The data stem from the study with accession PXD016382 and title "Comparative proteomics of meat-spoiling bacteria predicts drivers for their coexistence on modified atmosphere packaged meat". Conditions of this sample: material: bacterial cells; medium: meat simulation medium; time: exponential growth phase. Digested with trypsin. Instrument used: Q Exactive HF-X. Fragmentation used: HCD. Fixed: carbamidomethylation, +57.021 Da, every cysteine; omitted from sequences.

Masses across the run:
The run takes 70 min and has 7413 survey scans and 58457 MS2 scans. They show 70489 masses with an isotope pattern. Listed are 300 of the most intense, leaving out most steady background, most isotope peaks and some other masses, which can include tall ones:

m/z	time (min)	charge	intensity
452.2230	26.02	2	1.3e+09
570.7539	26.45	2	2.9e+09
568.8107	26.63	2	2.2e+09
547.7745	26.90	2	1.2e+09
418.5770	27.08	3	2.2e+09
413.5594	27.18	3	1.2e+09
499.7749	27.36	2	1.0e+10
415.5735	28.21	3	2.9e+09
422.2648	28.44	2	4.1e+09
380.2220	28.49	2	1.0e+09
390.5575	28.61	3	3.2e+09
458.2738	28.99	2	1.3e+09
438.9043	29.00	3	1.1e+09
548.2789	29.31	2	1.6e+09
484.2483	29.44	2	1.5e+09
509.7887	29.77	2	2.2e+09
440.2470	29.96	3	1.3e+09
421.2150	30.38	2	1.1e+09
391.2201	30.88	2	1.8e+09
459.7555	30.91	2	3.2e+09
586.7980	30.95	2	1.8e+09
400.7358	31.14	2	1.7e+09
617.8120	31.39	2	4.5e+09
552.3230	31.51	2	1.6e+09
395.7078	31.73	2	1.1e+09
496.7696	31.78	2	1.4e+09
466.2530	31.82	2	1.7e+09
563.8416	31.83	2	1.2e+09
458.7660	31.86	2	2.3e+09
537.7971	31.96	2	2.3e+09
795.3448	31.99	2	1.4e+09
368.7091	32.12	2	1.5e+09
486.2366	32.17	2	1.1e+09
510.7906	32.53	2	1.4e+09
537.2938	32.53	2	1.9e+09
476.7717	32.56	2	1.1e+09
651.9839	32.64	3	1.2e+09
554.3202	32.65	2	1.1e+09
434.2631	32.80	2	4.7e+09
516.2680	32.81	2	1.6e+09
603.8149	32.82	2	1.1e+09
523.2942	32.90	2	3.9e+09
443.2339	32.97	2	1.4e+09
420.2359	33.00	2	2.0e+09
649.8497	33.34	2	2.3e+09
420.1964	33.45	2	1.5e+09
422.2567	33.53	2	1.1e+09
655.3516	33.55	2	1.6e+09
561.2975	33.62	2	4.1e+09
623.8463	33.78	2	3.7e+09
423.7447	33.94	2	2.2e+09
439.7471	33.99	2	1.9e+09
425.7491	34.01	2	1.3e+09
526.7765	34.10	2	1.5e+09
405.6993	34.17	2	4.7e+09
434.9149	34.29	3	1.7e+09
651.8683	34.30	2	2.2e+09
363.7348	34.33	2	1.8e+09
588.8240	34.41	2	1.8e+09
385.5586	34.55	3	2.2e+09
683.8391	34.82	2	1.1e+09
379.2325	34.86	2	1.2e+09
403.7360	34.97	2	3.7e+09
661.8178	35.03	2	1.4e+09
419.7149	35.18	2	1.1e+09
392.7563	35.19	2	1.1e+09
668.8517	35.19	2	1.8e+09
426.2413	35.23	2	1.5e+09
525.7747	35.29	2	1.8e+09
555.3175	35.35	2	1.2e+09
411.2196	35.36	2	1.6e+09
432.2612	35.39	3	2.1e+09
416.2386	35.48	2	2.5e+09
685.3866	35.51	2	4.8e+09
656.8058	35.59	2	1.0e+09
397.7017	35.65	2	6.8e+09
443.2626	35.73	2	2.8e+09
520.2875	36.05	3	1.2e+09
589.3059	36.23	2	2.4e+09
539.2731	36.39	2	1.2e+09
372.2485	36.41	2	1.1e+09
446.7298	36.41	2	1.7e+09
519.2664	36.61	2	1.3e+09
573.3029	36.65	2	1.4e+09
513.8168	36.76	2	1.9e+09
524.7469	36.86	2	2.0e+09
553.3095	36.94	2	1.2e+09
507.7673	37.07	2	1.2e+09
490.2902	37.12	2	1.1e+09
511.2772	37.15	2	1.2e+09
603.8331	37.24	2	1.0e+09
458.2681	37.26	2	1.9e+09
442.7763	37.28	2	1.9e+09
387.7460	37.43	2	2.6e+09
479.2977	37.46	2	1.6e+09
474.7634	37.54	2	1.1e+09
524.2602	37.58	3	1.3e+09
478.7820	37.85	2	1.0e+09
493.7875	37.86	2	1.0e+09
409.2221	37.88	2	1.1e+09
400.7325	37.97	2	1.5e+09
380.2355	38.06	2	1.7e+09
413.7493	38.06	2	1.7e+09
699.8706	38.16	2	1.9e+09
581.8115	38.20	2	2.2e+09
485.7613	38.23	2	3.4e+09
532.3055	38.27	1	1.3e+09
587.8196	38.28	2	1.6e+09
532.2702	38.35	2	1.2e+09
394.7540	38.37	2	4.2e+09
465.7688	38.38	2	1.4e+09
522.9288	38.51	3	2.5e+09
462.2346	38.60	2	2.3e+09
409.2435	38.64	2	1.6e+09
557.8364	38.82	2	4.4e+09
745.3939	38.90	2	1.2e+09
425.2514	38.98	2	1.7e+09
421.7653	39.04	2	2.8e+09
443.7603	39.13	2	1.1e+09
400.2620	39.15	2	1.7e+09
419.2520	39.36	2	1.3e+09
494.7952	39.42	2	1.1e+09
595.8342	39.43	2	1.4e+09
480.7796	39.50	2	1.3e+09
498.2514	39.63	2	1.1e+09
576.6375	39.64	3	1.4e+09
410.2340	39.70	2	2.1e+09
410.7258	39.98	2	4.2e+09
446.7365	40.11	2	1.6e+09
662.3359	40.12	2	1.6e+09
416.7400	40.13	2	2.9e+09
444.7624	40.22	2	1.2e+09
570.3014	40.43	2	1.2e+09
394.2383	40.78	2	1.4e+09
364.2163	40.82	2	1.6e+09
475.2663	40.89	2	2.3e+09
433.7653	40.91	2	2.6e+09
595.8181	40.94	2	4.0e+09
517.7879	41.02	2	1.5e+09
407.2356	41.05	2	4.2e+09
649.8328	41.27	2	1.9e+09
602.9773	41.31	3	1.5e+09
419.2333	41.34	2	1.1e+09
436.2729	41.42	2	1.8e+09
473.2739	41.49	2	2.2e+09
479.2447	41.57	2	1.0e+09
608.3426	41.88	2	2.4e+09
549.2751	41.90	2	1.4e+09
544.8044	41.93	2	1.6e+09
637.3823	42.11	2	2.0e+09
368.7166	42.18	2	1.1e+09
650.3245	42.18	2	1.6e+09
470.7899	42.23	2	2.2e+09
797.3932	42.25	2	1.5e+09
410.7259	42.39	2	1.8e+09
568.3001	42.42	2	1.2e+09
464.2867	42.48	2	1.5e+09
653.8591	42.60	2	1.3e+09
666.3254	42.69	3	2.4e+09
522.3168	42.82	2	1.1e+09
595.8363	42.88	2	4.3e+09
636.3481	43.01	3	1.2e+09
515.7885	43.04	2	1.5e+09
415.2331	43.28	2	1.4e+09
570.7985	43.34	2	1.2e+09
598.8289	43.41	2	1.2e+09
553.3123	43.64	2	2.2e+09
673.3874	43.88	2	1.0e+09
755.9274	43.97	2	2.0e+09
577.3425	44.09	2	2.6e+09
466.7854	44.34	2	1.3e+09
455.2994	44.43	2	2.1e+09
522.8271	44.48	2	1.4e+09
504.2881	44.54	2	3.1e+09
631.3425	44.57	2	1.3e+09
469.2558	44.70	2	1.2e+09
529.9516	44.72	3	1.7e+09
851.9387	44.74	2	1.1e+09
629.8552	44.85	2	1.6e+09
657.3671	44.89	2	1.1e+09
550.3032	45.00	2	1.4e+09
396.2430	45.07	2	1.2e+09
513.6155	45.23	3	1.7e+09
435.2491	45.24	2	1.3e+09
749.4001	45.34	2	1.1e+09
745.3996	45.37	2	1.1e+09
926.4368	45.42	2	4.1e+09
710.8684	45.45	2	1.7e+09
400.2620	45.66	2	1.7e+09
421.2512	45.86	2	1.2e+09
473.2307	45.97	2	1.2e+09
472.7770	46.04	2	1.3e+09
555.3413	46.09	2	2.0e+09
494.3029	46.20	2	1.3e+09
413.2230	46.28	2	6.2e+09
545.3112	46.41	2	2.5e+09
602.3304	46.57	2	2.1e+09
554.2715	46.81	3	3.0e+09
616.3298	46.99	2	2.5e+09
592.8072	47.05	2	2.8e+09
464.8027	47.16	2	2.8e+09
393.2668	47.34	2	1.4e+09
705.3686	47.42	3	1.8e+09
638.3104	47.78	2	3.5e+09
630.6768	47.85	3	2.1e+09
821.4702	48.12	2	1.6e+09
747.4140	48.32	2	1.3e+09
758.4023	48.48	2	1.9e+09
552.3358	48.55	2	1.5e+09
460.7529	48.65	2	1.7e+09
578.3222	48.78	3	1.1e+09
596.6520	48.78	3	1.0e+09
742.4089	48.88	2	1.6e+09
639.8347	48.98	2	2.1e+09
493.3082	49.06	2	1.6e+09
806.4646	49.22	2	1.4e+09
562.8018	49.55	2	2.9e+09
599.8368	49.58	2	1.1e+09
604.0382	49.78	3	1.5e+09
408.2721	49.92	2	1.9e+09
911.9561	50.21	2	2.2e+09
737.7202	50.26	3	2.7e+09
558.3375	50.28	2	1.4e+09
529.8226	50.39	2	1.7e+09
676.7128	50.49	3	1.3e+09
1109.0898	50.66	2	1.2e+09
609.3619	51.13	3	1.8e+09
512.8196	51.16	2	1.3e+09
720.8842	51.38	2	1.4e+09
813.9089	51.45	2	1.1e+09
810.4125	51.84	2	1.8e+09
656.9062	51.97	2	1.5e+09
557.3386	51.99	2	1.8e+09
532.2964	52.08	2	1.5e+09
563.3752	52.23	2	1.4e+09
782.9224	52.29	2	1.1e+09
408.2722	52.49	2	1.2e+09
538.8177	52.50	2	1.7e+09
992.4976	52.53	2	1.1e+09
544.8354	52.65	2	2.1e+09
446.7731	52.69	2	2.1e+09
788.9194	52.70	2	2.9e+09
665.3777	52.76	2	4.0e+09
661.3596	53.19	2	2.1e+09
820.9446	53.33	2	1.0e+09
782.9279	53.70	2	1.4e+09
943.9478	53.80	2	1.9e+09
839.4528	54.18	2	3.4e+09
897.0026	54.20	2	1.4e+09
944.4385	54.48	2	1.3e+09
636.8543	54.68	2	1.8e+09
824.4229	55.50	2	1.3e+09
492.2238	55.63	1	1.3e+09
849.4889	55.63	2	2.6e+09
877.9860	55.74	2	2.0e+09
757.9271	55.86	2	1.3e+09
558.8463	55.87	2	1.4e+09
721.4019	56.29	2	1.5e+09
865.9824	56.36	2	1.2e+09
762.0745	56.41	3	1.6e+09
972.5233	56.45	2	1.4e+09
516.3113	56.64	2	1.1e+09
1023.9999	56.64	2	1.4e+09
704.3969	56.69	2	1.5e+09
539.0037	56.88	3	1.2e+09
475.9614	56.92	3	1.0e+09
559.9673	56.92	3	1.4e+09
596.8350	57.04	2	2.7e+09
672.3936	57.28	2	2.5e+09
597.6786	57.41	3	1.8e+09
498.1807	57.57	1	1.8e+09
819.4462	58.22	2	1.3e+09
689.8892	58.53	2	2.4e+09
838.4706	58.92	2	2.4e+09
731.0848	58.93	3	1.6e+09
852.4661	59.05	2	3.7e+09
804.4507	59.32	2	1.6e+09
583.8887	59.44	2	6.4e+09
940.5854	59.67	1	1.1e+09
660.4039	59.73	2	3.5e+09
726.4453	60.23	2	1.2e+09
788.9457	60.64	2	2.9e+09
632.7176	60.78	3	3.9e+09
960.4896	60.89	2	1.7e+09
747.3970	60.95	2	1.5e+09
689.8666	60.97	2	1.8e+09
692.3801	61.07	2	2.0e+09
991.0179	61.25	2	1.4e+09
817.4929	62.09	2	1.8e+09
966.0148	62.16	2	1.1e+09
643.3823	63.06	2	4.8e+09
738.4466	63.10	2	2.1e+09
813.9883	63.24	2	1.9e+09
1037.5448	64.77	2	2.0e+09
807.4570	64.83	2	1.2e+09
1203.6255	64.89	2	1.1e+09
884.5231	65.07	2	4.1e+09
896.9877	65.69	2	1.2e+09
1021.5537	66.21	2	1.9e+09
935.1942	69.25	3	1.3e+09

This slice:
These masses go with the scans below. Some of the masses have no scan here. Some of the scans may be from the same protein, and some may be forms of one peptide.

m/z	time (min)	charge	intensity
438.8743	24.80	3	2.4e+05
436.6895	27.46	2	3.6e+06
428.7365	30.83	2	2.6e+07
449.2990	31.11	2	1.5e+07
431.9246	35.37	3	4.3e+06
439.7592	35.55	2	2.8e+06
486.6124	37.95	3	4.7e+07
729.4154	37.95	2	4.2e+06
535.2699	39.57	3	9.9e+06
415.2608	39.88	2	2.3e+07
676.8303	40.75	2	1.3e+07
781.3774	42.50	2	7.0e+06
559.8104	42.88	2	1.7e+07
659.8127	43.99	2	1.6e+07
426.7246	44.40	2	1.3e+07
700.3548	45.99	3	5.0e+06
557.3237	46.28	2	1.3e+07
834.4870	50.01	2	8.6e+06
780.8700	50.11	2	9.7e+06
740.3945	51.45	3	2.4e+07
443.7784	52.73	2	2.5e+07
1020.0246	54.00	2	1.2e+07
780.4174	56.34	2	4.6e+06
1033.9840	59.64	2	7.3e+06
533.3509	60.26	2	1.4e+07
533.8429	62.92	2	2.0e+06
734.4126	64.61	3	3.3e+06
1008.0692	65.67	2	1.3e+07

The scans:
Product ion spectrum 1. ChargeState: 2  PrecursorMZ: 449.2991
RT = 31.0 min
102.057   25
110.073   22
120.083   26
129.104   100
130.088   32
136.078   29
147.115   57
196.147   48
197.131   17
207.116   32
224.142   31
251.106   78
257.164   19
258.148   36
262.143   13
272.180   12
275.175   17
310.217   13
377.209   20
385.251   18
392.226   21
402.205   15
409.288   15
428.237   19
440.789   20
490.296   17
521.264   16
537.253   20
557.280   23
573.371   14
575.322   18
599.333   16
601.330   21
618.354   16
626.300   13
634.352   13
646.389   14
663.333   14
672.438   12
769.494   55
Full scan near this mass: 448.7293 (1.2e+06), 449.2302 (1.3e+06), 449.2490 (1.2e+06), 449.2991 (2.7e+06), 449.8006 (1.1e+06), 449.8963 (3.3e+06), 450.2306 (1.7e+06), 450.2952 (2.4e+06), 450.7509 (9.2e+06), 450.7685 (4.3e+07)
Identified fragments:
m/z 147.115: y1 +K
m/z 262.143: y2 +D
m/z 573.371: y5 +LVV
m/z 672.438: y6 +V
m/z 769.494: y7 +P
m/z 385.251: y7^2
m/z 129.104: y1-H2O
m/z 130.088: y1-NH3
m/z 310.217: b6-NH3^2
m/z 440.789: prec-NH3^2
m/z 409.288: int(PVLV)
Ranking:
1. KPVLVVDK, probability 99%
Protein: 3-keto-disaccharide hydrolase domain-containing protein (CNY62_00800, A0A291KJ21)

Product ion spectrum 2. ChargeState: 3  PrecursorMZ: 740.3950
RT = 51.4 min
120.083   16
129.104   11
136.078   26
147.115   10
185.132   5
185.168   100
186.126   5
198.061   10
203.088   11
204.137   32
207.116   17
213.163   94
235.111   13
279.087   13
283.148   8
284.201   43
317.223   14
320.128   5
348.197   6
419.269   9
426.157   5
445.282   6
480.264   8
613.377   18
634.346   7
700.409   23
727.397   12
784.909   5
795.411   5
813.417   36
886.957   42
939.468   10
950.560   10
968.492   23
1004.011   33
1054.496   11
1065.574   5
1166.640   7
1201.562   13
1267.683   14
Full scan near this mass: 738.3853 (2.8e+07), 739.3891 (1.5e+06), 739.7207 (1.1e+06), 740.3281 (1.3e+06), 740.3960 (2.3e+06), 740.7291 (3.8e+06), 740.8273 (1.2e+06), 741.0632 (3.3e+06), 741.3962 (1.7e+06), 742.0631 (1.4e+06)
Identified fragments:
m/z 147.115: y1 +K
m/z 204.137: y2 +G
m/z 317.223: y3 +I
m/z 445.282: y5 +GA
m/z 613.377: y7 +PA
m/z 700.409: y8 +S
m/z 950.560: y10 +HI
m/z 1065.574: y11 +D
m/z 1166.640: y12 +T
m/z 1267.683: y13 +T
m/z 634.346: y13^2
m/z 727.397: y15^2 +SV
m/z 784.909: y16^2 +D
m/z 813.417: y17^2 +G
m/z 886.957: y18^2 +F
m/z 968.492: y19^2 +Y
m/z 1004.011: y20^2 +A
m/z 213.163: b2 +VL
m/z 284.201: b3 +A
m/z 129.104: y1-H2O
m/z 186.126: y2-H2O
m/z 185.168: a2
m/z 185.132: int(LA)
m/z 207.116: int(AY-CO)
m/z 235.111: int(AY)
m/z 320.128: int(FGD)
m/z 348.197: int(LAY)
m/z 120.083: imm. F
m/z 136.078: imm. Y
Ranking:
1. VLAYFGDSVTTDHISPAGAIGK, probability 99%
Protein: Aconitate hydratase (acnA, A0A1D2K4S7)

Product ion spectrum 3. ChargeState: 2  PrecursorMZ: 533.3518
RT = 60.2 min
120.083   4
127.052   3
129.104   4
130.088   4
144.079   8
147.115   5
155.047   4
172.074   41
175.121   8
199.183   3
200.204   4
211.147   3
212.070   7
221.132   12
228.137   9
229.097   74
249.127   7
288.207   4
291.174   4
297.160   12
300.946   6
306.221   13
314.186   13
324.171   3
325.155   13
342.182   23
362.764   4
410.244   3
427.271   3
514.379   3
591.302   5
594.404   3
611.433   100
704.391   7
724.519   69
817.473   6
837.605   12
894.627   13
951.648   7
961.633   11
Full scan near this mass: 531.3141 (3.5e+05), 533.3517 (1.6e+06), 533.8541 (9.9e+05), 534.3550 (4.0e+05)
Identified fragments:
m/z 175.121: y1 +R
m/z 288.207: y2 +L
m/z 514.379: y4 +LI
m/z 611.433: y5 +P
m/z 306.221: y5^2
m/z 724.519: y6 +L
m/z 362.764: y6^2
m/z 837.605: y7 +I
m/z 894.627: y8 +G
m/z 951.648: y9 +G
m/z 172.074: b2 +NG
m/z 229.097: b3 +G
m/z 342.182: b4 +I
m/z 594.404: y5-NH3
m/z 155.047: b2-NH3
m/z 212.070: b3-NH3
m/z 324.171: b4-H2O
m/z 325.155: b4-NH3
m/z 144.079: a2
m/z 314.186: a4
m/z 211.147: int(LP)
m/z 228.137: int(GGI)
Ranking:
1. NGGILPLILR, probability 99%
Protein: Aconitate hydratase (acnA, A0A1D2K4S7)

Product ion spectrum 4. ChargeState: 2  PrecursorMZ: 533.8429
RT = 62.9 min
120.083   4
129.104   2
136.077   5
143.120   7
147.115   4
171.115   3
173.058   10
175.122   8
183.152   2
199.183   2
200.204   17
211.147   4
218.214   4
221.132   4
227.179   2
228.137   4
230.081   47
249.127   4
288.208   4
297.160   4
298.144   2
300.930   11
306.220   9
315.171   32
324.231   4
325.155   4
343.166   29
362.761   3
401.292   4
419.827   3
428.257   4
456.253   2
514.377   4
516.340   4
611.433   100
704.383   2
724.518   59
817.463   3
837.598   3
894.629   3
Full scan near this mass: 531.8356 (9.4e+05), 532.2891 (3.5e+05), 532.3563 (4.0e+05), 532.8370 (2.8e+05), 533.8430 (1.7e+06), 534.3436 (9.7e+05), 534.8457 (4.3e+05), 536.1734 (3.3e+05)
Relative to scan 3, the neutral mass is about 0.98 Da heavier. Recurring here: that scan's y2, y4, y5, y5^2, y6, y6^2, y7 and y8. Shifted by that mass: that scan's b2 to 173.058, b3 to 230.081, b4 to 343.166.
Identified fragments:
m/z 175.122: y1 +R
m/z 288.208: y2 +L
m/z 401.292: y3 +I
m/z 514.377: y4 +L
m/z 611.433: y5 +P
m/z 306.220: y5^2
m/z 724.518: y6 +L
m/z 362.761: y6^2
m/z 837.598: y7 +I
m/z 894.629: y8 +G
m/z 173.058: b2 +N(+0.98)G
m/z 230.081: b3 +G
m/z 343.166: b4 +I
m/z 456.253: b5 +L
m/z 325.155: b4-H2O
m/z 315.171: a4
m/z 428.257: a5
m/z 143.120: int(GI-CO)
m/z 171.115: int(GI)
m/z 183.152: int(LP-CO)
m/z 199.183: int(IL-CO)
m/z 211.147: int(LP)
m/z 227.179: int(IL)
m/z 228.137: int(GGI)
m/z 324.231: int(ILP)
Ranking:
1. N(+0.98)GGILPLILR, probability 98%
Protein: Aconitate hydratase (acnA, A0A1D2K4S7)

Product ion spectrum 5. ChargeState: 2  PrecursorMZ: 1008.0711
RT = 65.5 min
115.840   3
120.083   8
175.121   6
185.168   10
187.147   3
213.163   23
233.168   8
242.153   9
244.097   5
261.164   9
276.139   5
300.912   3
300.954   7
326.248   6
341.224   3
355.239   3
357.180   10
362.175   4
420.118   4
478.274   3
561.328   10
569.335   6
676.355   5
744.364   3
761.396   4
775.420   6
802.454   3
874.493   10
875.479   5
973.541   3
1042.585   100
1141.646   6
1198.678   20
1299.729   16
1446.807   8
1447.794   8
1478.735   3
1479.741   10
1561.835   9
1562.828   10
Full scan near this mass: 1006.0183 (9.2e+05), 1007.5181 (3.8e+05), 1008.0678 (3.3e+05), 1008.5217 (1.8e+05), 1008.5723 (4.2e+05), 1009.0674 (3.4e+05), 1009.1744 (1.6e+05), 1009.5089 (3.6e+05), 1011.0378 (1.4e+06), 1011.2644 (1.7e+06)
Identified fragments:
m/z 175.121: y1 +R
m/z 561.328: y5
m/z 676.355: y6 +D
m/z 775.420: y7 +V
m/z 874.493: y8 +V
m/z 1042.585: y10 +PA
m/z 1198.678: y12 +GV
m/z 1299.729: y13 +T
m/z 1446.807: y14 +F
m/z 1561.835: y15 +D
m/z 213.163: b2 +VI
m/z 326.248: b3 +L
m/z 569.335: b5 +QD
m/z 973.541: b9
m/z 1141.646: b11 +PA
m/z 185.168: a2
m/z 242.153: int(LQ)
m/z 244.097: int(QD)
m/z 355.239: int(ILQ)
m/z 357.180: int(LQD)
m/z 120.083: imm. F
m/z 1562.828: y15+i
Ranking:
1. VILQDFTGVPAVVDLAAMR, probability 99%
Protein: Aconitate hydratase (acnA, A0A1D2K4S7)

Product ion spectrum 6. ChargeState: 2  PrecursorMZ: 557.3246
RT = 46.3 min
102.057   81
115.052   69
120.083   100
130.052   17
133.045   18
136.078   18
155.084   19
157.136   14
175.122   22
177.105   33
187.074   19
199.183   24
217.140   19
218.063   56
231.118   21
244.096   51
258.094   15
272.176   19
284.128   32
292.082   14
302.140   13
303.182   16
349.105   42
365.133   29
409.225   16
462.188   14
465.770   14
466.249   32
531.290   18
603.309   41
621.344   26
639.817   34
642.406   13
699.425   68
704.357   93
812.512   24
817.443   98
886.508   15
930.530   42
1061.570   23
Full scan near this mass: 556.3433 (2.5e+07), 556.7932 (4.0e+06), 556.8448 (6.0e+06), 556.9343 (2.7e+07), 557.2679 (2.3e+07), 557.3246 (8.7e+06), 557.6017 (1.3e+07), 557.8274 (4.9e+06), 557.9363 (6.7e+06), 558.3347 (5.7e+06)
Identified fragments:
m/z 175.122: y1 +R
m/z 272.176: y2 +P
m/z 642.406: y6
m/z 699.425: y7 +G
m/z 812.512: y8 +I
m/z 302.140: b3 +ATE
m/z 155.084: b2-H2O
m/z 284.128: b3-H2O
m/z 102.057: imm. E
Ranking:
1. ATEIGGSLIPR, probability 99%
Protein: 3-phosphoshikimate 1-carboxyvinyltransferase (aroA, A0A1D2LDS6)
Likely interfering peptide: GGEFGCMIITHYQR, 3+, precursor 556.93. Ions: b2 115.052, b3 244.096, y2 303.182, y3 466.249, y4 603.309, y5 704.357, y6 817.443, y7 930.530, y8 1061.570

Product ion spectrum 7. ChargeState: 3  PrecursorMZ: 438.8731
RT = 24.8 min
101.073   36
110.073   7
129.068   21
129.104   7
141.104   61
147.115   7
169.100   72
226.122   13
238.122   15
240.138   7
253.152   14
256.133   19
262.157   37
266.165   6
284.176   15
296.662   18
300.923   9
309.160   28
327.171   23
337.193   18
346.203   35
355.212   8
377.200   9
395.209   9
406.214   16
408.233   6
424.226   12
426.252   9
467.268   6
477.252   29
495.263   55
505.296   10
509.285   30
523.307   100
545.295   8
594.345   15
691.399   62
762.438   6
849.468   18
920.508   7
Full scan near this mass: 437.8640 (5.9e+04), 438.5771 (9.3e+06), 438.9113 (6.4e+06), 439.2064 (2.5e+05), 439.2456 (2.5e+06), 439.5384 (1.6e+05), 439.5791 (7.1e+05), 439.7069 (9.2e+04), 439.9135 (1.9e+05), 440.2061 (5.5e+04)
Identified fragments: -
Ranking: no confident match

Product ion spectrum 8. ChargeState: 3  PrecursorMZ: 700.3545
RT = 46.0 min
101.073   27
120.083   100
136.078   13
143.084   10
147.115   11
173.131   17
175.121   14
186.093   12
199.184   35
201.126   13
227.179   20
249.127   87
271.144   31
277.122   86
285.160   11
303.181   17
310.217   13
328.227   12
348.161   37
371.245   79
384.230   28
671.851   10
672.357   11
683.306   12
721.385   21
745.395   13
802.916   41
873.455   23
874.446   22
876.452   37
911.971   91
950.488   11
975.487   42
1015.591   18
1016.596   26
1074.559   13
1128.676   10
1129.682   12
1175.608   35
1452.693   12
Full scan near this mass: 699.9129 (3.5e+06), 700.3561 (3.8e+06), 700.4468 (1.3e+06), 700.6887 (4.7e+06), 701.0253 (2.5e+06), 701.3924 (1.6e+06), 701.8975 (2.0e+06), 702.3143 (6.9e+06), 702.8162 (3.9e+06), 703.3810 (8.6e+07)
Identified fragments:
m/z 175.121: y1 +R
m/z 371.245: y3 +PV
m/z 873.455: y8
m/z 671.851: y12^2
m/z 721.385: y13^2 +V
m/z 802.916: y14^2 +Y
m/z 876.452: y15^2 +F
m/z 911.971: y16^2 +A
m/z 277.122: b2 +FE
m/z 348.161: b3 +A
m/z 285.160: y5-H2O^2
m/z 249.127: a2
m/z 101.073: imm. Q
m/z 120.083: imm. F
m/z 136.078: imm. Y
m/z 672.357: y12^2+i
Ranking:
1. FEAFYVRPTN(+0.98)GQTTDPVR, probability 80%
Protein: 3-keto-disaccharide hydrolase domain-containing protein (CNY62_00800, A0A291KJ21), if the peptide is right

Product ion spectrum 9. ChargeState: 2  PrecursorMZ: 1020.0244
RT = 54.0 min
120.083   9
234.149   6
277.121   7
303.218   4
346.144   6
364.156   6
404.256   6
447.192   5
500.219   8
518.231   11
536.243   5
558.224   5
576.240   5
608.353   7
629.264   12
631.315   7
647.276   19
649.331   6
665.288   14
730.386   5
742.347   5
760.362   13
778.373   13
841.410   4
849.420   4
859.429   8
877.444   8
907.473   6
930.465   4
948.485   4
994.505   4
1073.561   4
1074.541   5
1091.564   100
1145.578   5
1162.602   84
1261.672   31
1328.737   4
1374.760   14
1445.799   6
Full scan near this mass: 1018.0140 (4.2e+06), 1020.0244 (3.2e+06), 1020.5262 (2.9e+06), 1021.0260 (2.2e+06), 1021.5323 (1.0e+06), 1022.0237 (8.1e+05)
Identified fragments:
m/z 234.149: y2 +SK
m/z 404.256: y4 +GL
m/z 608.353: y6 +GF
m/z 907.473: y9 +GNQ
m/z 994.505: y10 +S
m/z 1091.564: y11 +P
m/z 1162.602: y12 +A
m/z 1261.672: y13 +V
m/z 1374.760: y14 +L
m/z 1445.799: y15 +A
m/z 364.156: b3 +ESF
m/z 665.288: b6 +ETA
m/z 778.373: b7 +L
m/z 877.444: b8 +V
m/z 948.485: b9 +A
m/z 1073.561: y11-H2O
m/z 1074.541: y11-NH3
m/z 1145.578: y12-NH3
m/z 346.144: b3-H2O
m/z 576.240: b5-H2O
m/z 647.276: b6-H2O
m/z 760.362: b7-H2O
m/z 859.429: b8-H2O
m/z 930.465: b9-H2O
m/z 277.121: int(FE)
m/z 120.083: imm. F
Ranking:
1. ESFETALVAPSGNQGFGLSK, probability 98%
Protein: Aconitate hydratase (acnA, A0A1D2K4S7)

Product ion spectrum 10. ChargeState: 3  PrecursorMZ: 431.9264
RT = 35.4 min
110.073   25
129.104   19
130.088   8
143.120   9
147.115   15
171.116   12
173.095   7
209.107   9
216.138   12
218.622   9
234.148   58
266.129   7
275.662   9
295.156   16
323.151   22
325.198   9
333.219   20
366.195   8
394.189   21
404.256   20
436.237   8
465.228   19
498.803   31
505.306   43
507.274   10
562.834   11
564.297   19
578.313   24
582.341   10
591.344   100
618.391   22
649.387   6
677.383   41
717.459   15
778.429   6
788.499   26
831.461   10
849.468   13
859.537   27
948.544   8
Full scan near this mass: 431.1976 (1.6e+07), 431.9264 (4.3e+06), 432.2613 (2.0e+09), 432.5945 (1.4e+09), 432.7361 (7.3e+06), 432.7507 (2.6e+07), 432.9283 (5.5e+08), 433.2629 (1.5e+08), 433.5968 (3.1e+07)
Identified fragments: -
Ranking: not identified

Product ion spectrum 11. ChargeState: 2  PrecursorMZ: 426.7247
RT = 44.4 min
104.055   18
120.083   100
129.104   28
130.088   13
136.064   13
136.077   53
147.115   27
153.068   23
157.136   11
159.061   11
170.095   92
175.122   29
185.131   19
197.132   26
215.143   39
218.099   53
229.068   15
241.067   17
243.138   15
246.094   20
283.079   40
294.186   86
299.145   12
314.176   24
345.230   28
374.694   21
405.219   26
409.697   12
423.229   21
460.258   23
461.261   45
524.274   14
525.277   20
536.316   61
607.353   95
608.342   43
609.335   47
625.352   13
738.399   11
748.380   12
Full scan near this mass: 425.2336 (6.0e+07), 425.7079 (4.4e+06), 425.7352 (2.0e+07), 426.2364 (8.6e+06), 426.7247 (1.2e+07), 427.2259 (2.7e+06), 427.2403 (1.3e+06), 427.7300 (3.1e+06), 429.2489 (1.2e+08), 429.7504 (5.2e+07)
Identified fragments:
m/z 147.115: y1 +K
m/z 294.186: y2 +F
m/z 423.229: y3 +E
m/z 536.316: y4 +L
m/z 607.353: y5 +A
m/z 738.399: y6 +M
m/z 246.094: b2 +NM
m/z 129.104: y1-H2O
m/z 130.088: y1-NH3
m/z 405.219: y3-H2O
m/z 229.068: b2-NH3
m/z 218.099: a2
m/z 157.136: int(AL-CO)
m/z 185.131: int(AL)
m/z 215.143: int(LE-CO)
m/z 243.138: int(LE)
m/z 314.176: int(ALE)
m/z 104.055: imm. M
m/z 120.083: imm. F
Ranking:
1. NMALEFK, probability 99%
Protein: Aconitate hydratase (acnA, A0A1D2K4S7)

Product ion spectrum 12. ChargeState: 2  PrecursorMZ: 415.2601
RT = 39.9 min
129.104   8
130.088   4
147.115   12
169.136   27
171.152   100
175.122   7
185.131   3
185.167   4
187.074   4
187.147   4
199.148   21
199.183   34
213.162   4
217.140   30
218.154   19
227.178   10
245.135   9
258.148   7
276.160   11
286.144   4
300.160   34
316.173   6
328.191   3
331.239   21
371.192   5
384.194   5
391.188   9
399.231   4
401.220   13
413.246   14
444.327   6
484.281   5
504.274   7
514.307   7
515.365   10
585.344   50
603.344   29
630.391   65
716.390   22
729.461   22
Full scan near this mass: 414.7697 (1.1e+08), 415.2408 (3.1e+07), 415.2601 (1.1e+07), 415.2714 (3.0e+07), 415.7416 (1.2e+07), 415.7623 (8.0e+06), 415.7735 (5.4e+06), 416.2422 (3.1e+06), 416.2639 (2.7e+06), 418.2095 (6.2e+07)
Identified fragments:
m/z 147.115: y1 +K
m/z 276.160: y2 +E
m/z 391.188: y3 +D
m/z 504.274: y4 +I
m/z 603.344: y5 +V
m/z 227.178: b2 +II
m/z 129.104: y1-H2O
m/z 130.088: y1-NH3
m/z 258.148: y2-H2O
m/z 199.183: a2
Ranking:
1. IIVIDEK, probability 99%
Protein: 3-keto-disaccharide hydrolase domain-containing protein (CNY62_00800, A0A291KJ21)
Likely interfering peptide: VVDALIAK, 2+, precursor 414.77. Ions: b2 199.148, y2 218.154, y3 331.239, y4 444.327, y5 515.365, y6 630.391, y7 729.461

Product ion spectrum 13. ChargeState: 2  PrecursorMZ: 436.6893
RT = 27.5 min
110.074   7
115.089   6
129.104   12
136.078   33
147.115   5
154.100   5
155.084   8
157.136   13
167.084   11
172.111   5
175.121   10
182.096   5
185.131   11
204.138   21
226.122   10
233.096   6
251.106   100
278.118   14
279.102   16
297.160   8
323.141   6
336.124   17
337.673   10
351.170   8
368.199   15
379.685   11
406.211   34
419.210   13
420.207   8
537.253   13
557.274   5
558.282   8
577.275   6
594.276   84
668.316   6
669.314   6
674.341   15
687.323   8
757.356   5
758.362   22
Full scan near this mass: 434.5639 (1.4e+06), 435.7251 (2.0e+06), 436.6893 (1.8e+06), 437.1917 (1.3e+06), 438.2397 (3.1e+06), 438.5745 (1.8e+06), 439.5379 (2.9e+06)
Identified fragments:
m/z 175.121: y1 +R
m/z 406.211: y4 +GSS
m/z 537.253: y5 +M
m/z 594.276: y6 +G
m/z 279.102: b2 +DY
m/z 336.124: b3 +G
m/z 251.106: a2
m/z 136.078: imm. Y
Ranking:
1. DYGMGSSR, probability 98%
Protein: Aconitate hydratase (acnA, A0A1D2K4S7)

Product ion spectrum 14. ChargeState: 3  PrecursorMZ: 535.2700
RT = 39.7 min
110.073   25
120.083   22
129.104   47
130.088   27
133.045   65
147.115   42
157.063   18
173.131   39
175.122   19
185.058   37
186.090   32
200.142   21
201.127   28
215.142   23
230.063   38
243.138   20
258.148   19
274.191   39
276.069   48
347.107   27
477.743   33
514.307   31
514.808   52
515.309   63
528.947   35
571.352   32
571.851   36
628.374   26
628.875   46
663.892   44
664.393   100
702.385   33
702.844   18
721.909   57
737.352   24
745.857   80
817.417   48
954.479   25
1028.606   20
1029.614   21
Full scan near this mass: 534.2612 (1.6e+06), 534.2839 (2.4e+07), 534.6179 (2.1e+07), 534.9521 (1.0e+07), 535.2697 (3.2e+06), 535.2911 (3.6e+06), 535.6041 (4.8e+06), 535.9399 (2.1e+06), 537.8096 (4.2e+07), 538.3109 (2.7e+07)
Identified fragments:
m/z 175.122: y1 +R
m/z 274.191: y2 +V
m/z 702.385: y6
m/z 817.417: y7 +N(+0.98)
m/z 954.479: y8 +H
m/z 477.743: y8^2
m/z 745.857: y13^2
m/z 201.127: b2 +IS
m/z 737.352: y13-NH3^2
m/z 173.131: a2
m/z 110.073: imm. H
m/z 120.083: imm. F
Ranking:
1. ISNTSFHN(+0.98)GEIEVR, probability 98%
Protein: 3-keto-disaccharide hydrolase domain-containing protein (CNY62_00800, A0A291KJ21)

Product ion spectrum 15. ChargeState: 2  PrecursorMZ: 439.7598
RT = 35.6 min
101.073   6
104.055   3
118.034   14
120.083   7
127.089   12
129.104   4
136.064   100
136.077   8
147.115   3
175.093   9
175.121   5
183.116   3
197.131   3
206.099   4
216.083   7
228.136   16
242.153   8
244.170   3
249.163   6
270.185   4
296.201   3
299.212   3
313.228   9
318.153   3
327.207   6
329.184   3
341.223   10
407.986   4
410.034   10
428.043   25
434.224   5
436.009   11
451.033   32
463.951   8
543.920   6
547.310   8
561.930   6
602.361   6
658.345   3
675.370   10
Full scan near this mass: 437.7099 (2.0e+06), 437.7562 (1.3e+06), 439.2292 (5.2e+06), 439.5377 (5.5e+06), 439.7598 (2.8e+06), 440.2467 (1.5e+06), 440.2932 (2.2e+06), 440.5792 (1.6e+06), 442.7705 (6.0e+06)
Identified fragments:
m/z 147.115: y1 +K
m/z 244.170: y2 +P
m/z 602.361: y6
m/z 249.163: a2
m/z 136.077: imm. Y
Ranking:
1. YIASISPK, probability 90%
Protein: Positive regulator of hxlAB expression (Formaldehyde sensing) (hxlR, A0A1D2KQU5)

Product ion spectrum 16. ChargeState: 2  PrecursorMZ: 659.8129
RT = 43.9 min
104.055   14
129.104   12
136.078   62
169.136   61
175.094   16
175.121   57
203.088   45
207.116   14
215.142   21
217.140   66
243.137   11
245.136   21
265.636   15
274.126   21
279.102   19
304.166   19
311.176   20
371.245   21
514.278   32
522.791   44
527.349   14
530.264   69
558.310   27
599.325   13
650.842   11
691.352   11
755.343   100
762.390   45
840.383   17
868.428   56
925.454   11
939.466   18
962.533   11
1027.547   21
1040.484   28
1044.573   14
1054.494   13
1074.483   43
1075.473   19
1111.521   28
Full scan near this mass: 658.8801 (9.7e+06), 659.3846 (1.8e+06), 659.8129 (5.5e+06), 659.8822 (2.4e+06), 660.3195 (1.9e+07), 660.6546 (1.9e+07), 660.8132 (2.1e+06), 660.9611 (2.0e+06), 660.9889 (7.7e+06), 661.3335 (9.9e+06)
Identified fragments:
m/z 840.383: y7
m/z 1074.483: y9 +SF
m/z 245.136: b2 +LM
m/z 217.140: a2
m/z 304.166: a3
m/z 104.055: imm. M
m/z 136.078: imm. Y
Ranking:
1. LMSFDENTYAK, probability 60%
Protein: 3-keto-disaccharide hydrolase domain-containing protein (CNY62_00800, A0A291KJ21), if the peptide is right

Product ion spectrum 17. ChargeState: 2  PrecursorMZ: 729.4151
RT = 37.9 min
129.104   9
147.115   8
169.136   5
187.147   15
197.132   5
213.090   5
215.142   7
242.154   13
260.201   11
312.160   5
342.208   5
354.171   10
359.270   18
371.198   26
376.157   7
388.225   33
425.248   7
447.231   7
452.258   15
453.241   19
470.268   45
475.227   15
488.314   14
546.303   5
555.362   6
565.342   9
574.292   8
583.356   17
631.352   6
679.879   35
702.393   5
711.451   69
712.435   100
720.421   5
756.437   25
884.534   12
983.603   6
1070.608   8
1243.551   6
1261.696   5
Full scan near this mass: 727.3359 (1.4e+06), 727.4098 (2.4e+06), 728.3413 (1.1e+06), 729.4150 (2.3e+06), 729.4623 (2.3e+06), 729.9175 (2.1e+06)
Identified fragments:
m/z 147.115: y1 +K
m/z 388.225: y4 +PGS
m/z 756.437: y8
m/z 884.534: y9 +K
m/z 983.603: y10 +V
m/z 1261.696: y12 +DY
m/z 631.352: y12^2
m/z 679.879: y13^2 +P
m/z 197.132: b2 +VP
m/z 312.160: b3 +D
m/z 475.227: b4 +Y
m/z 574.292: b5 +V
m/z 702.393: b6 +K
m/z 1070.608: b10
m/z 129.104: y1-H2O
m/z 371.198: y4-NH3
m/z 169.136: a2
m/z 447.231: a4
m/z 546.303: a5
m/z 376.157: int(PDY)
Ranking:
1. VPDYVKPSLAPGSK, probability 99%
Protein: Aconitate hydratase (acnA, A0A1D2K4S7)

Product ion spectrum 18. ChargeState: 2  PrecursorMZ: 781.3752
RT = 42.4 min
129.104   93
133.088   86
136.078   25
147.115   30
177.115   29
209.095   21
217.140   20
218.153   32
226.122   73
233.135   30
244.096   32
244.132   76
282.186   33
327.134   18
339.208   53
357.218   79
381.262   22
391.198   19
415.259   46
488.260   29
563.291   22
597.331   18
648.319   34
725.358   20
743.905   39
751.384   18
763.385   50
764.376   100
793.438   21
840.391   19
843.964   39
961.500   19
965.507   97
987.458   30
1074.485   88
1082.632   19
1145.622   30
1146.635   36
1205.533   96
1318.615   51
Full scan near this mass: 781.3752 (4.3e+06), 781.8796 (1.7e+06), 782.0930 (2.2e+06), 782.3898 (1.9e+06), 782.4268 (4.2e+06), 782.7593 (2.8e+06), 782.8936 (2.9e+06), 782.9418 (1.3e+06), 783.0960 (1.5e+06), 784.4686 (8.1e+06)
Identified fragments:
m/z 147.115: y1 +K
m/z 218.153: y2 +A
m/z 725.358: y6
m/z 840.391: y7 +D
m/z 987.458: y8 +F
m/z 1074.485: y9 +S
m/z 1205.533: y10 +M
m/z 1318.615: y11 +L
m/z 244.132: b2 +DK
m/z 357.218: b3 +L
m/z 488.260: b4 +M
m/z 129.104: y1-H2O
m/z 226.122: b2-H2O
m/z 339.208: b3-H2O
m/z 244.096: int(EN)
m/z 136.078: imm. Y
Ranking:
1. DKLMSFDENTYAK, probability 99%
Protein: 3-keto-disaccharide hydrolase domain-containing protein (CNY62_00800, A0A291KJ21)

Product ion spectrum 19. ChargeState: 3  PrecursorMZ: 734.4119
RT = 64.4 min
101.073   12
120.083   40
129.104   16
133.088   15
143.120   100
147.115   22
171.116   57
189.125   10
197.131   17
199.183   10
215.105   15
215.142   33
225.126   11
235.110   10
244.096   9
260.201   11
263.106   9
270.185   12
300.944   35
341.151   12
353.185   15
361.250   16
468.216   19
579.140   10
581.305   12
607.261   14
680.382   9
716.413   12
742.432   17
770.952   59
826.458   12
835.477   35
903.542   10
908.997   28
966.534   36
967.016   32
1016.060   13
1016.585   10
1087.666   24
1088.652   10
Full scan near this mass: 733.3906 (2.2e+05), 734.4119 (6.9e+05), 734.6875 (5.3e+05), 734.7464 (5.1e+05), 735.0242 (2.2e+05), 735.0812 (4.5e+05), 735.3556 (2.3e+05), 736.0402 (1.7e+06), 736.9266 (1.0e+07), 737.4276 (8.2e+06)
Identified fragments:
m/z 147.115: y1 +K
m/z 260.201: y2 +L
m/z 361.250: y3 +T
m/z 903.542: y7
m/z 1087.666: y9 +AL
m/z 770.952: y14^2
m/z 835.477: y15^2 +E
m/z 966.534: y17^2 +DF
m/z 1016.060: y18^2 +V
m/z 171.116: b2 +GI
m/z 270.185: b3 +V
m/z 129.104: y1-H2O
m/z 143.120: a2
m/z 197.131: int(IT-H2O)
m/z 215.105: int(VD)
m/z 215.142: int(IT)
m/z 235.110: int(DF-CO)
m/z 263.106: int(DF)
m/z 341.151: int(GPAD)
m/z 120.083: imm. F
Ranking:
1. GIVDFEGPADIALDKWITLK, probability 99%
Protein: 3-keto-disaccharide hydrolase domain-containing protein (CNY62_00800, A0A291KJ21)

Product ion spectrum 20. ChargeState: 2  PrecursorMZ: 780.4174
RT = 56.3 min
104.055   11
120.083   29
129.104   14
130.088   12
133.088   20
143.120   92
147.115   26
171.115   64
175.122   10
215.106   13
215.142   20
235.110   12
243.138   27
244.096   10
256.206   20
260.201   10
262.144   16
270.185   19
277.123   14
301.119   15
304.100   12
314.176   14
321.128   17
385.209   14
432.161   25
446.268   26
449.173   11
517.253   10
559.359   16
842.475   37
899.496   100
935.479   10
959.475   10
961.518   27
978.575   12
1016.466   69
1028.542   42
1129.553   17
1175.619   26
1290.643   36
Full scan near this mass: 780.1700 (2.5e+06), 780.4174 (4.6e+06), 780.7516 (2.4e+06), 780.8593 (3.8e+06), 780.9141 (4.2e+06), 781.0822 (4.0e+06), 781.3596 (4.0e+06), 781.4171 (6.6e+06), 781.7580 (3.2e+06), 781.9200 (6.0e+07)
Relative to scan 19, the neutral mass is about 641.39 Da lighter. The peaks in common include that scan's b2, b3 and y1. Moved by the same mass: scan 19's y7 to 262.144 (y2 here), y9 to 446.268 (y4 here).
Identified fragments:
m/z 147.115: y1 +K
m/z 262.144: y2 +D
m/z 446.268: y4 +AL
m/z 559.359: y5 +I
m/z 842.475: y8 +PAD
m/z 899.496: y9 +G
m/z 1028.542: y10 +E
m/z 1175.619: y11 +F
m/z 1290.643: y12 +D
m/z 171.115: b2 +GI
m/z 270.185: b3 +V
m/z 129.104: y1-H2O
m/z 130.088: y1-NH3
m/z 143.120: a2
m/z 215.106: int(VD)
m/z 277.123: int(FE)
m/z 449.173: int(DFEG)
m/z 120.083: imm. F
Ranking:
1. GIVDFEGPADIALDK, probability 99%
Protein: 3-keto-disaccharide hydrolase domain-containing protein (CNY62_00800, A0A291KJ21)
Likely interfering peptide: MGDQIGSFMNDAFK, 2+, precursor 780.86. Ions: b3 304.100, b4 432.161, y9 1016.466, y10 1129.553

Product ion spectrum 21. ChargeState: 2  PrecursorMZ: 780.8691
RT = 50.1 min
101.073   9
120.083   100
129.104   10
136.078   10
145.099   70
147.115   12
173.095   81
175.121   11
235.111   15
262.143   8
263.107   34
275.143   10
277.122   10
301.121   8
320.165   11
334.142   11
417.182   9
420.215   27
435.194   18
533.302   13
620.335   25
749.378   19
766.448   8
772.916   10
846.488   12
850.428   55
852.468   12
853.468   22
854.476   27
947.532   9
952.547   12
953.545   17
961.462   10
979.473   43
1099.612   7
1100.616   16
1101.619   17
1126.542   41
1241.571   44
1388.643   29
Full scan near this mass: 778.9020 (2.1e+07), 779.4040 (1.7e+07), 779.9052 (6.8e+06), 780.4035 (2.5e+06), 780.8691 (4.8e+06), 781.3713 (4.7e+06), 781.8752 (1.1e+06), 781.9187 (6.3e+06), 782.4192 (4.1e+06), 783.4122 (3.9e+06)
Identified fragments:
m/z 147.115: y1 +K
m/z 262.143: y2 +D
m/z 420.215: y4 +GT
m/z 533.302: y5 +L
m/z 620.335: y6 +S
m/z 749.378: y7 +E
m/z 850.428: y8 +T
m/z 979.473: y9 +E
m/z 1126.542: y10 +F
m/z 1241.571: y11 +D
m/z 1388.643: y12 +F
m/z 173.095: b2 +TA
m/z 320.165: b3 +F
m/z 435.194: b4 +D
m/z 129.104: y1-H2O
m/z 961.462: y9-H2O
m/z 417.182: b4-H2O
m/z 145.099: a2
m/z 235.111: int(FD-CO)
m/z 263.107: int(FD)
m/z 277.122: int(FE)
m/z 334.142: int(AFD)
m/z 120.083: imm. F
Ranking:
1. TAFDFETESLGTDK, probability 99%
Protein: Aconitate hydratase (acnA, A0A1D2K4S7)

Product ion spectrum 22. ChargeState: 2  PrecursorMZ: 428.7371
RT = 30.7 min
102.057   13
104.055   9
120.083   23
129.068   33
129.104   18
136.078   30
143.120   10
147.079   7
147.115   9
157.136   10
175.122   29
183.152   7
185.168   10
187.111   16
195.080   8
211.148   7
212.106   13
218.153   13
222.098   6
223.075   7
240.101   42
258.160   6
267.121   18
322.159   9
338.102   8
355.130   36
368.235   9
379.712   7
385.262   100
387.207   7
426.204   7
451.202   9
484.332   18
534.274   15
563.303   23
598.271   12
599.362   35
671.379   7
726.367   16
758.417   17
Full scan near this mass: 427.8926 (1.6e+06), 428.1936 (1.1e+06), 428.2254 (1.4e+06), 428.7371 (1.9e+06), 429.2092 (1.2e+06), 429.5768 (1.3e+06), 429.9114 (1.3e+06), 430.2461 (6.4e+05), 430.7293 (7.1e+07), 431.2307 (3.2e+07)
Identified fragments:
m/z 175.122: y1 +R
m/z 385.262: y3 +PI
m/z 484.332: y4 +V
m/z 599.362: y5 +D
m/z 368.235: y3-NH3
m/z 240.101: b2-H2O
m/z 355.130: b3-H2O
m/z 102.057: a1
Ranking:
1. EQDVPIR, probability 95%
Protein: Aconitate hydratase (acnA, A0A1D2K4S7)

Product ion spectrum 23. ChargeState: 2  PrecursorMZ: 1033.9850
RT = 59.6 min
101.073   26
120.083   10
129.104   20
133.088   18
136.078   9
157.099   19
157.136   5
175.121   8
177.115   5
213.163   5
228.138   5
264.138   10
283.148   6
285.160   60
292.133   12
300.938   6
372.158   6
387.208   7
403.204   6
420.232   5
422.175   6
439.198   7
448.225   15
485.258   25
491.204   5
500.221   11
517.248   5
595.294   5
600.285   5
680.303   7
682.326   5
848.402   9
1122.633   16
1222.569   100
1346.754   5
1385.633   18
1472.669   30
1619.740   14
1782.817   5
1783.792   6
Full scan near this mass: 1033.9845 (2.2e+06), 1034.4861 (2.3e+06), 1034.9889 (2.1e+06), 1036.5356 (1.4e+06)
Identified fragments:
m/z 175.121: y1 +R
m/z 485.258: y3 +YF
m/z 600.285: y4 +D
m/z 848.402: y6 +TF
m/z 1222.569: y9 +PNY
m/z 1385.633: y10 +Y
m/z 1472.669: y11 +S
m/z 1619.740: y12 +F
m/z 1782.817: y13 +Y
m/z 157.099: b2 +GV
m/z 285.160: b3 +Q
m/z 448.225: b4 +Y
m/z 595.294: b5 +F
m/z 682.326: b6 +S
m/z 129.104: a2
m/z 420.232: a4
m/z 228.138: int(VQ)
m/z 264.138: int(QY-CO)
m/z 292.133: int(QY)
m/z 101.073: imm. Q
m/z 120.083: imm. F
m/z 136.078: imm. Y
Ranking:
1. GVQYFSYPNYTFDYFR, probability 99%
Protein: 3-keto-disaccharide hydrolase domain-containing protein (CNY62_00800, A0A291KJ21)

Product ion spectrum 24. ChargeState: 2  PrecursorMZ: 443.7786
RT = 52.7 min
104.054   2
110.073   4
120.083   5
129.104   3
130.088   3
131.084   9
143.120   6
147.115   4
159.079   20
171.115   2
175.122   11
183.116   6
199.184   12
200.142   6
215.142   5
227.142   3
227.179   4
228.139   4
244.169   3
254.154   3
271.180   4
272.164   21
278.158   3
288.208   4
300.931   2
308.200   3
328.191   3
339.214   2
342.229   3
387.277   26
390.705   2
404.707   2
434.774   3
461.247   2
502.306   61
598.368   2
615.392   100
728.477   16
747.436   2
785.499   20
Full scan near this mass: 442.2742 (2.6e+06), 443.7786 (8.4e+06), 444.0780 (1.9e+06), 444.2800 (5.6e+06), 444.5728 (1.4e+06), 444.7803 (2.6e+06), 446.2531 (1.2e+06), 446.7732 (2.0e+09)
Identified fragments:
m/z 175.122: y1 +R
m/z 288.208: y2 +L
m/z 387.277: y3 +V
m/z 502.306: y4 +D
m/z 615.392: y5 +I
m/z 308.200: y5^2
m/z 728.477: y6 +I
m/z 785.499: y7 +G
m/z 159.079: b2 +TG
m/z 272.164: b3 +I
m/z 271.180: y2-NH3
m/z 598.368: y5-NH3
m/z 254.154: b3-H2O
m/z 131.084: a2
m/z 244.169: a3
m/z 434.774: prec-H2O^2
m/z 143.120: int(GI-CO)
m/z 171.115: int(GI)
m/z 199.184: int(II-CO)
m/z 227.179: int(II)
m/z 328.191: int(IDV)
Ranking:
1. TGIIDVLR, probability 99%
Protein: 3-phosphoshikimate 1-carboxyvinyltransferase (aroA, A0A1D2LDS6)

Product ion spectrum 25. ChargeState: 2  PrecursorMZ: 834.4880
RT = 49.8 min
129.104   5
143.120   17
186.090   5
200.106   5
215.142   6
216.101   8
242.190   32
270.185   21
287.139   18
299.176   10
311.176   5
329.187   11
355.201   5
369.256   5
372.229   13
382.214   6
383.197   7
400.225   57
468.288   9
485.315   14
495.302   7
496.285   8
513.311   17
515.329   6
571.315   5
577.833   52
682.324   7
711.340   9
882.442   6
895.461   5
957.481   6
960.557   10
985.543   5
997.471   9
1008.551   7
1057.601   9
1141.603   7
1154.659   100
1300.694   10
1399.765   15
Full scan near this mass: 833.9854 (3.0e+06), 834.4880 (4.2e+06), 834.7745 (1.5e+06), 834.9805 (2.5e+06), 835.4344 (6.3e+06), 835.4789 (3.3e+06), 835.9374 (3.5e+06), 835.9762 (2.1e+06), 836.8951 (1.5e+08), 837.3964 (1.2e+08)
Identified fragments:
m/z 960.557: y10
m/z 1057.601: y11 +P
m/z 1154.659: y12 +P
m/z 577.833: y12^2
m/z 215.142: b2 +LT
m/z 329.187: b3 +N
m/z 400.225: b4 +A
m/z 513.311: b5 +L
m/z 129.104: y1-H2O
m/z 242.190: y2-H2O
m/z 311.176: b3-H2O
m/z 382.214: b4-H2O
m/z 383.197: b4-NH3
m/z 495.302: b5-H2O
m/z 496.285: b5-NH3
m/z 372.229: a4
m/z 485.315: a5
m/z 186.090: int(NA)
m/z 216.101: int(TN)
m/z 287.139: int(TNA)
m/z 299.176: int(NAL)
Ranking:
1. LTNALPPGATATDLALK with an M+1 precursor, probability 90%
Protein: Aconitate hydratase (acnA, A0A1D2K4S7)

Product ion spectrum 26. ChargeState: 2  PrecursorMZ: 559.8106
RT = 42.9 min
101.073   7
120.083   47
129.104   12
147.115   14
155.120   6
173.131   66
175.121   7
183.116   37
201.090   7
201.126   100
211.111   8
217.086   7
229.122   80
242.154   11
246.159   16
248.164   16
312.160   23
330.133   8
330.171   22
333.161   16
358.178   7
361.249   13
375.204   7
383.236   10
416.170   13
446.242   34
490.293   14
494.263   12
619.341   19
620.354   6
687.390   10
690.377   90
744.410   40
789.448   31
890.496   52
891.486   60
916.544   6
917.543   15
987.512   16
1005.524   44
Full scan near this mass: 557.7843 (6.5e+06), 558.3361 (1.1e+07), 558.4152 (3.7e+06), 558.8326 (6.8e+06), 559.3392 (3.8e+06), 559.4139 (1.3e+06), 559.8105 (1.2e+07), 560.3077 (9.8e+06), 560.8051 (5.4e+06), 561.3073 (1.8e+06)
Identified fragments:
m/z 147.115: y1 +K
m/z 248.164: y2 +T
m/z 361.249: y3 +L
m/z 490.293: y4 +E
m/z 619.341: y5 +E
m/z 690.377: y6 +A
m/z 789.448: y7 +V
m/z 890.496: y8 +T
m/z 1005.524: y9 +D
m/z 229.122: b2 +ID
m/z 330.171: b3 +T
m/z 129.104: y1-H2O
m/z 987.512: y9-H2O
m/z 494.263: y9-H2O^2
m/z 211.111: b2-H2O
m/z 312.160: b3-H2O
m/z 201.126: a2
m/z 201.090: int(AE)
m/z 217.086: int(DT)
m/z 330.133: int(AEE)
Ranking:
1. IDTVAEELTK, probability 99%
Protein: 3-phosphoshikimate 1-carboxyvinyltransferase (aroA, A0A1D2LDS6)

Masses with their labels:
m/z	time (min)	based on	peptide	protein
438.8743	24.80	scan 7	unassigned	-
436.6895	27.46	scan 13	DYGMGSSR	acnA
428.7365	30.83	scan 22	EQDVPIR	acnA
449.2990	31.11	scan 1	KPVLVVDK	3-keto-disaccharide hydrolase domain-containing protein (A0A291KJ21)
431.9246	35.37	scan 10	unassigned	-
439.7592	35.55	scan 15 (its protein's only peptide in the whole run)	YIASISPK	hxlR (rests on one peptide)
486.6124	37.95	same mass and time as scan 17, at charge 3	VPDYVKPSLAPGSK	acnA
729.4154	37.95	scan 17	VPDYVKPSLAPGSK	acnA
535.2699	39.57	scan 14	ISNTSFHN(+0.98)GEIEVR	3-keto-disaccharide hydrolase domain-containing protein (A0A291KJ21)
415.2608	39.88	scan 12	IIVIDEK	3-keto-disaccharide hydrolase domain-containing protein (A0A291KJ21)
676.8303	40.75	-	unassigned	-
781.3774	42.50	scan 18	DKLMSFDENTYAK	3-keto-disaccharide hydrolase domain-containing protein (A0A291KJ21)
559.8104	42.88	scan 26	IDTVAEELTK	aroA
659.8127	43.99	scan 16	LMSFDENTYAK (uncertain)	3-keto-disaccharide hydrolase domain-containing protein (A0A291KJ21), if the peptide is right
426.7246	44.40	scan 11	NMALEFK	acnA
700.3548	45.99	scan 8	FEAFYVRPTN(+0.98)GQTTDPVR (uncertain)	3-keto-disaccharide hydrolase domain-containing protein (A0A291KJ21), if the peptide is right
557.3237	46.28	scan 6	ATEIGGSLIPR	aroA
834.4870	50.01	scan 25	LTNALPPGATATDLALK with an M+1 precursor	acnA
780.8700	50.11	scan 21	TAFDFETESLGTDK	acnA
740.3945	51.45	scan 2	VLAYFGDSVTTDHISPAGAIGK	acnA
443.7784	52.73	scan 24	TGIIDVLR	aroA
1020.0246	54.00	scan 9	ESFETALVAPSGNQGFGLSK	acnA
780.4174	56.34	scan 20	GIVDFEGPADIALDK	3-keto-disaccharide hydrolase domain-containing protein (A0A291KJ21)
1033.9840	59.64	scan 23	GVQYFSYPNYTFDYFR	3-keto-disaccharide hydrolase domain-containing protein (A0A291KJ21)
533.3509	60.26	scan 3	NGGILPLILR	acnA
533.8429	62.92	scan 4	N(+0.98)GGILPLILR	acnA
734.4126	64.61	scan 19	GIVDFEGPADIALDKWITLK	3-keto-disaccharide hydrolase domain-containing protein (A0A291KJ21)
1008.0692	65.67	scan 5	VILQDFTGVPAVVDLAAMR	acnA

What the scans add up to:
- Scans 1, 12, 14, 18, 19, 20 and 23: 7 peptides of 3-keto-disaccharide hydrolase domain-containing protein (CNY62_00800, A0A291KJ21). These scans cover residues 27-53, 104-119, 122-148 and 158-165 of its 197 residues. Scans 8 and 16 may belong here too.
- Scans 2, 3, 4, 5, 9, 11, 13, 17, 21, 22 and 25: 10 peptides of Aconitate hydratase (acnA, A0A1D2K4S7). These scans cover residues 84-102, 143-149, 252-268, 389-408, 466-479, 569-582, 670-691, 701-707, 777-784 and 883-892 of its 899 residues.
- Scans 6, 24 and 26: 3 peptides of 3-phosphoshikimate 1-carboxyvinyltransferase (aroA, A0A1D2LDS6). These scans cover residues 262-269, 299-309 and 344-353 of its 425 residues.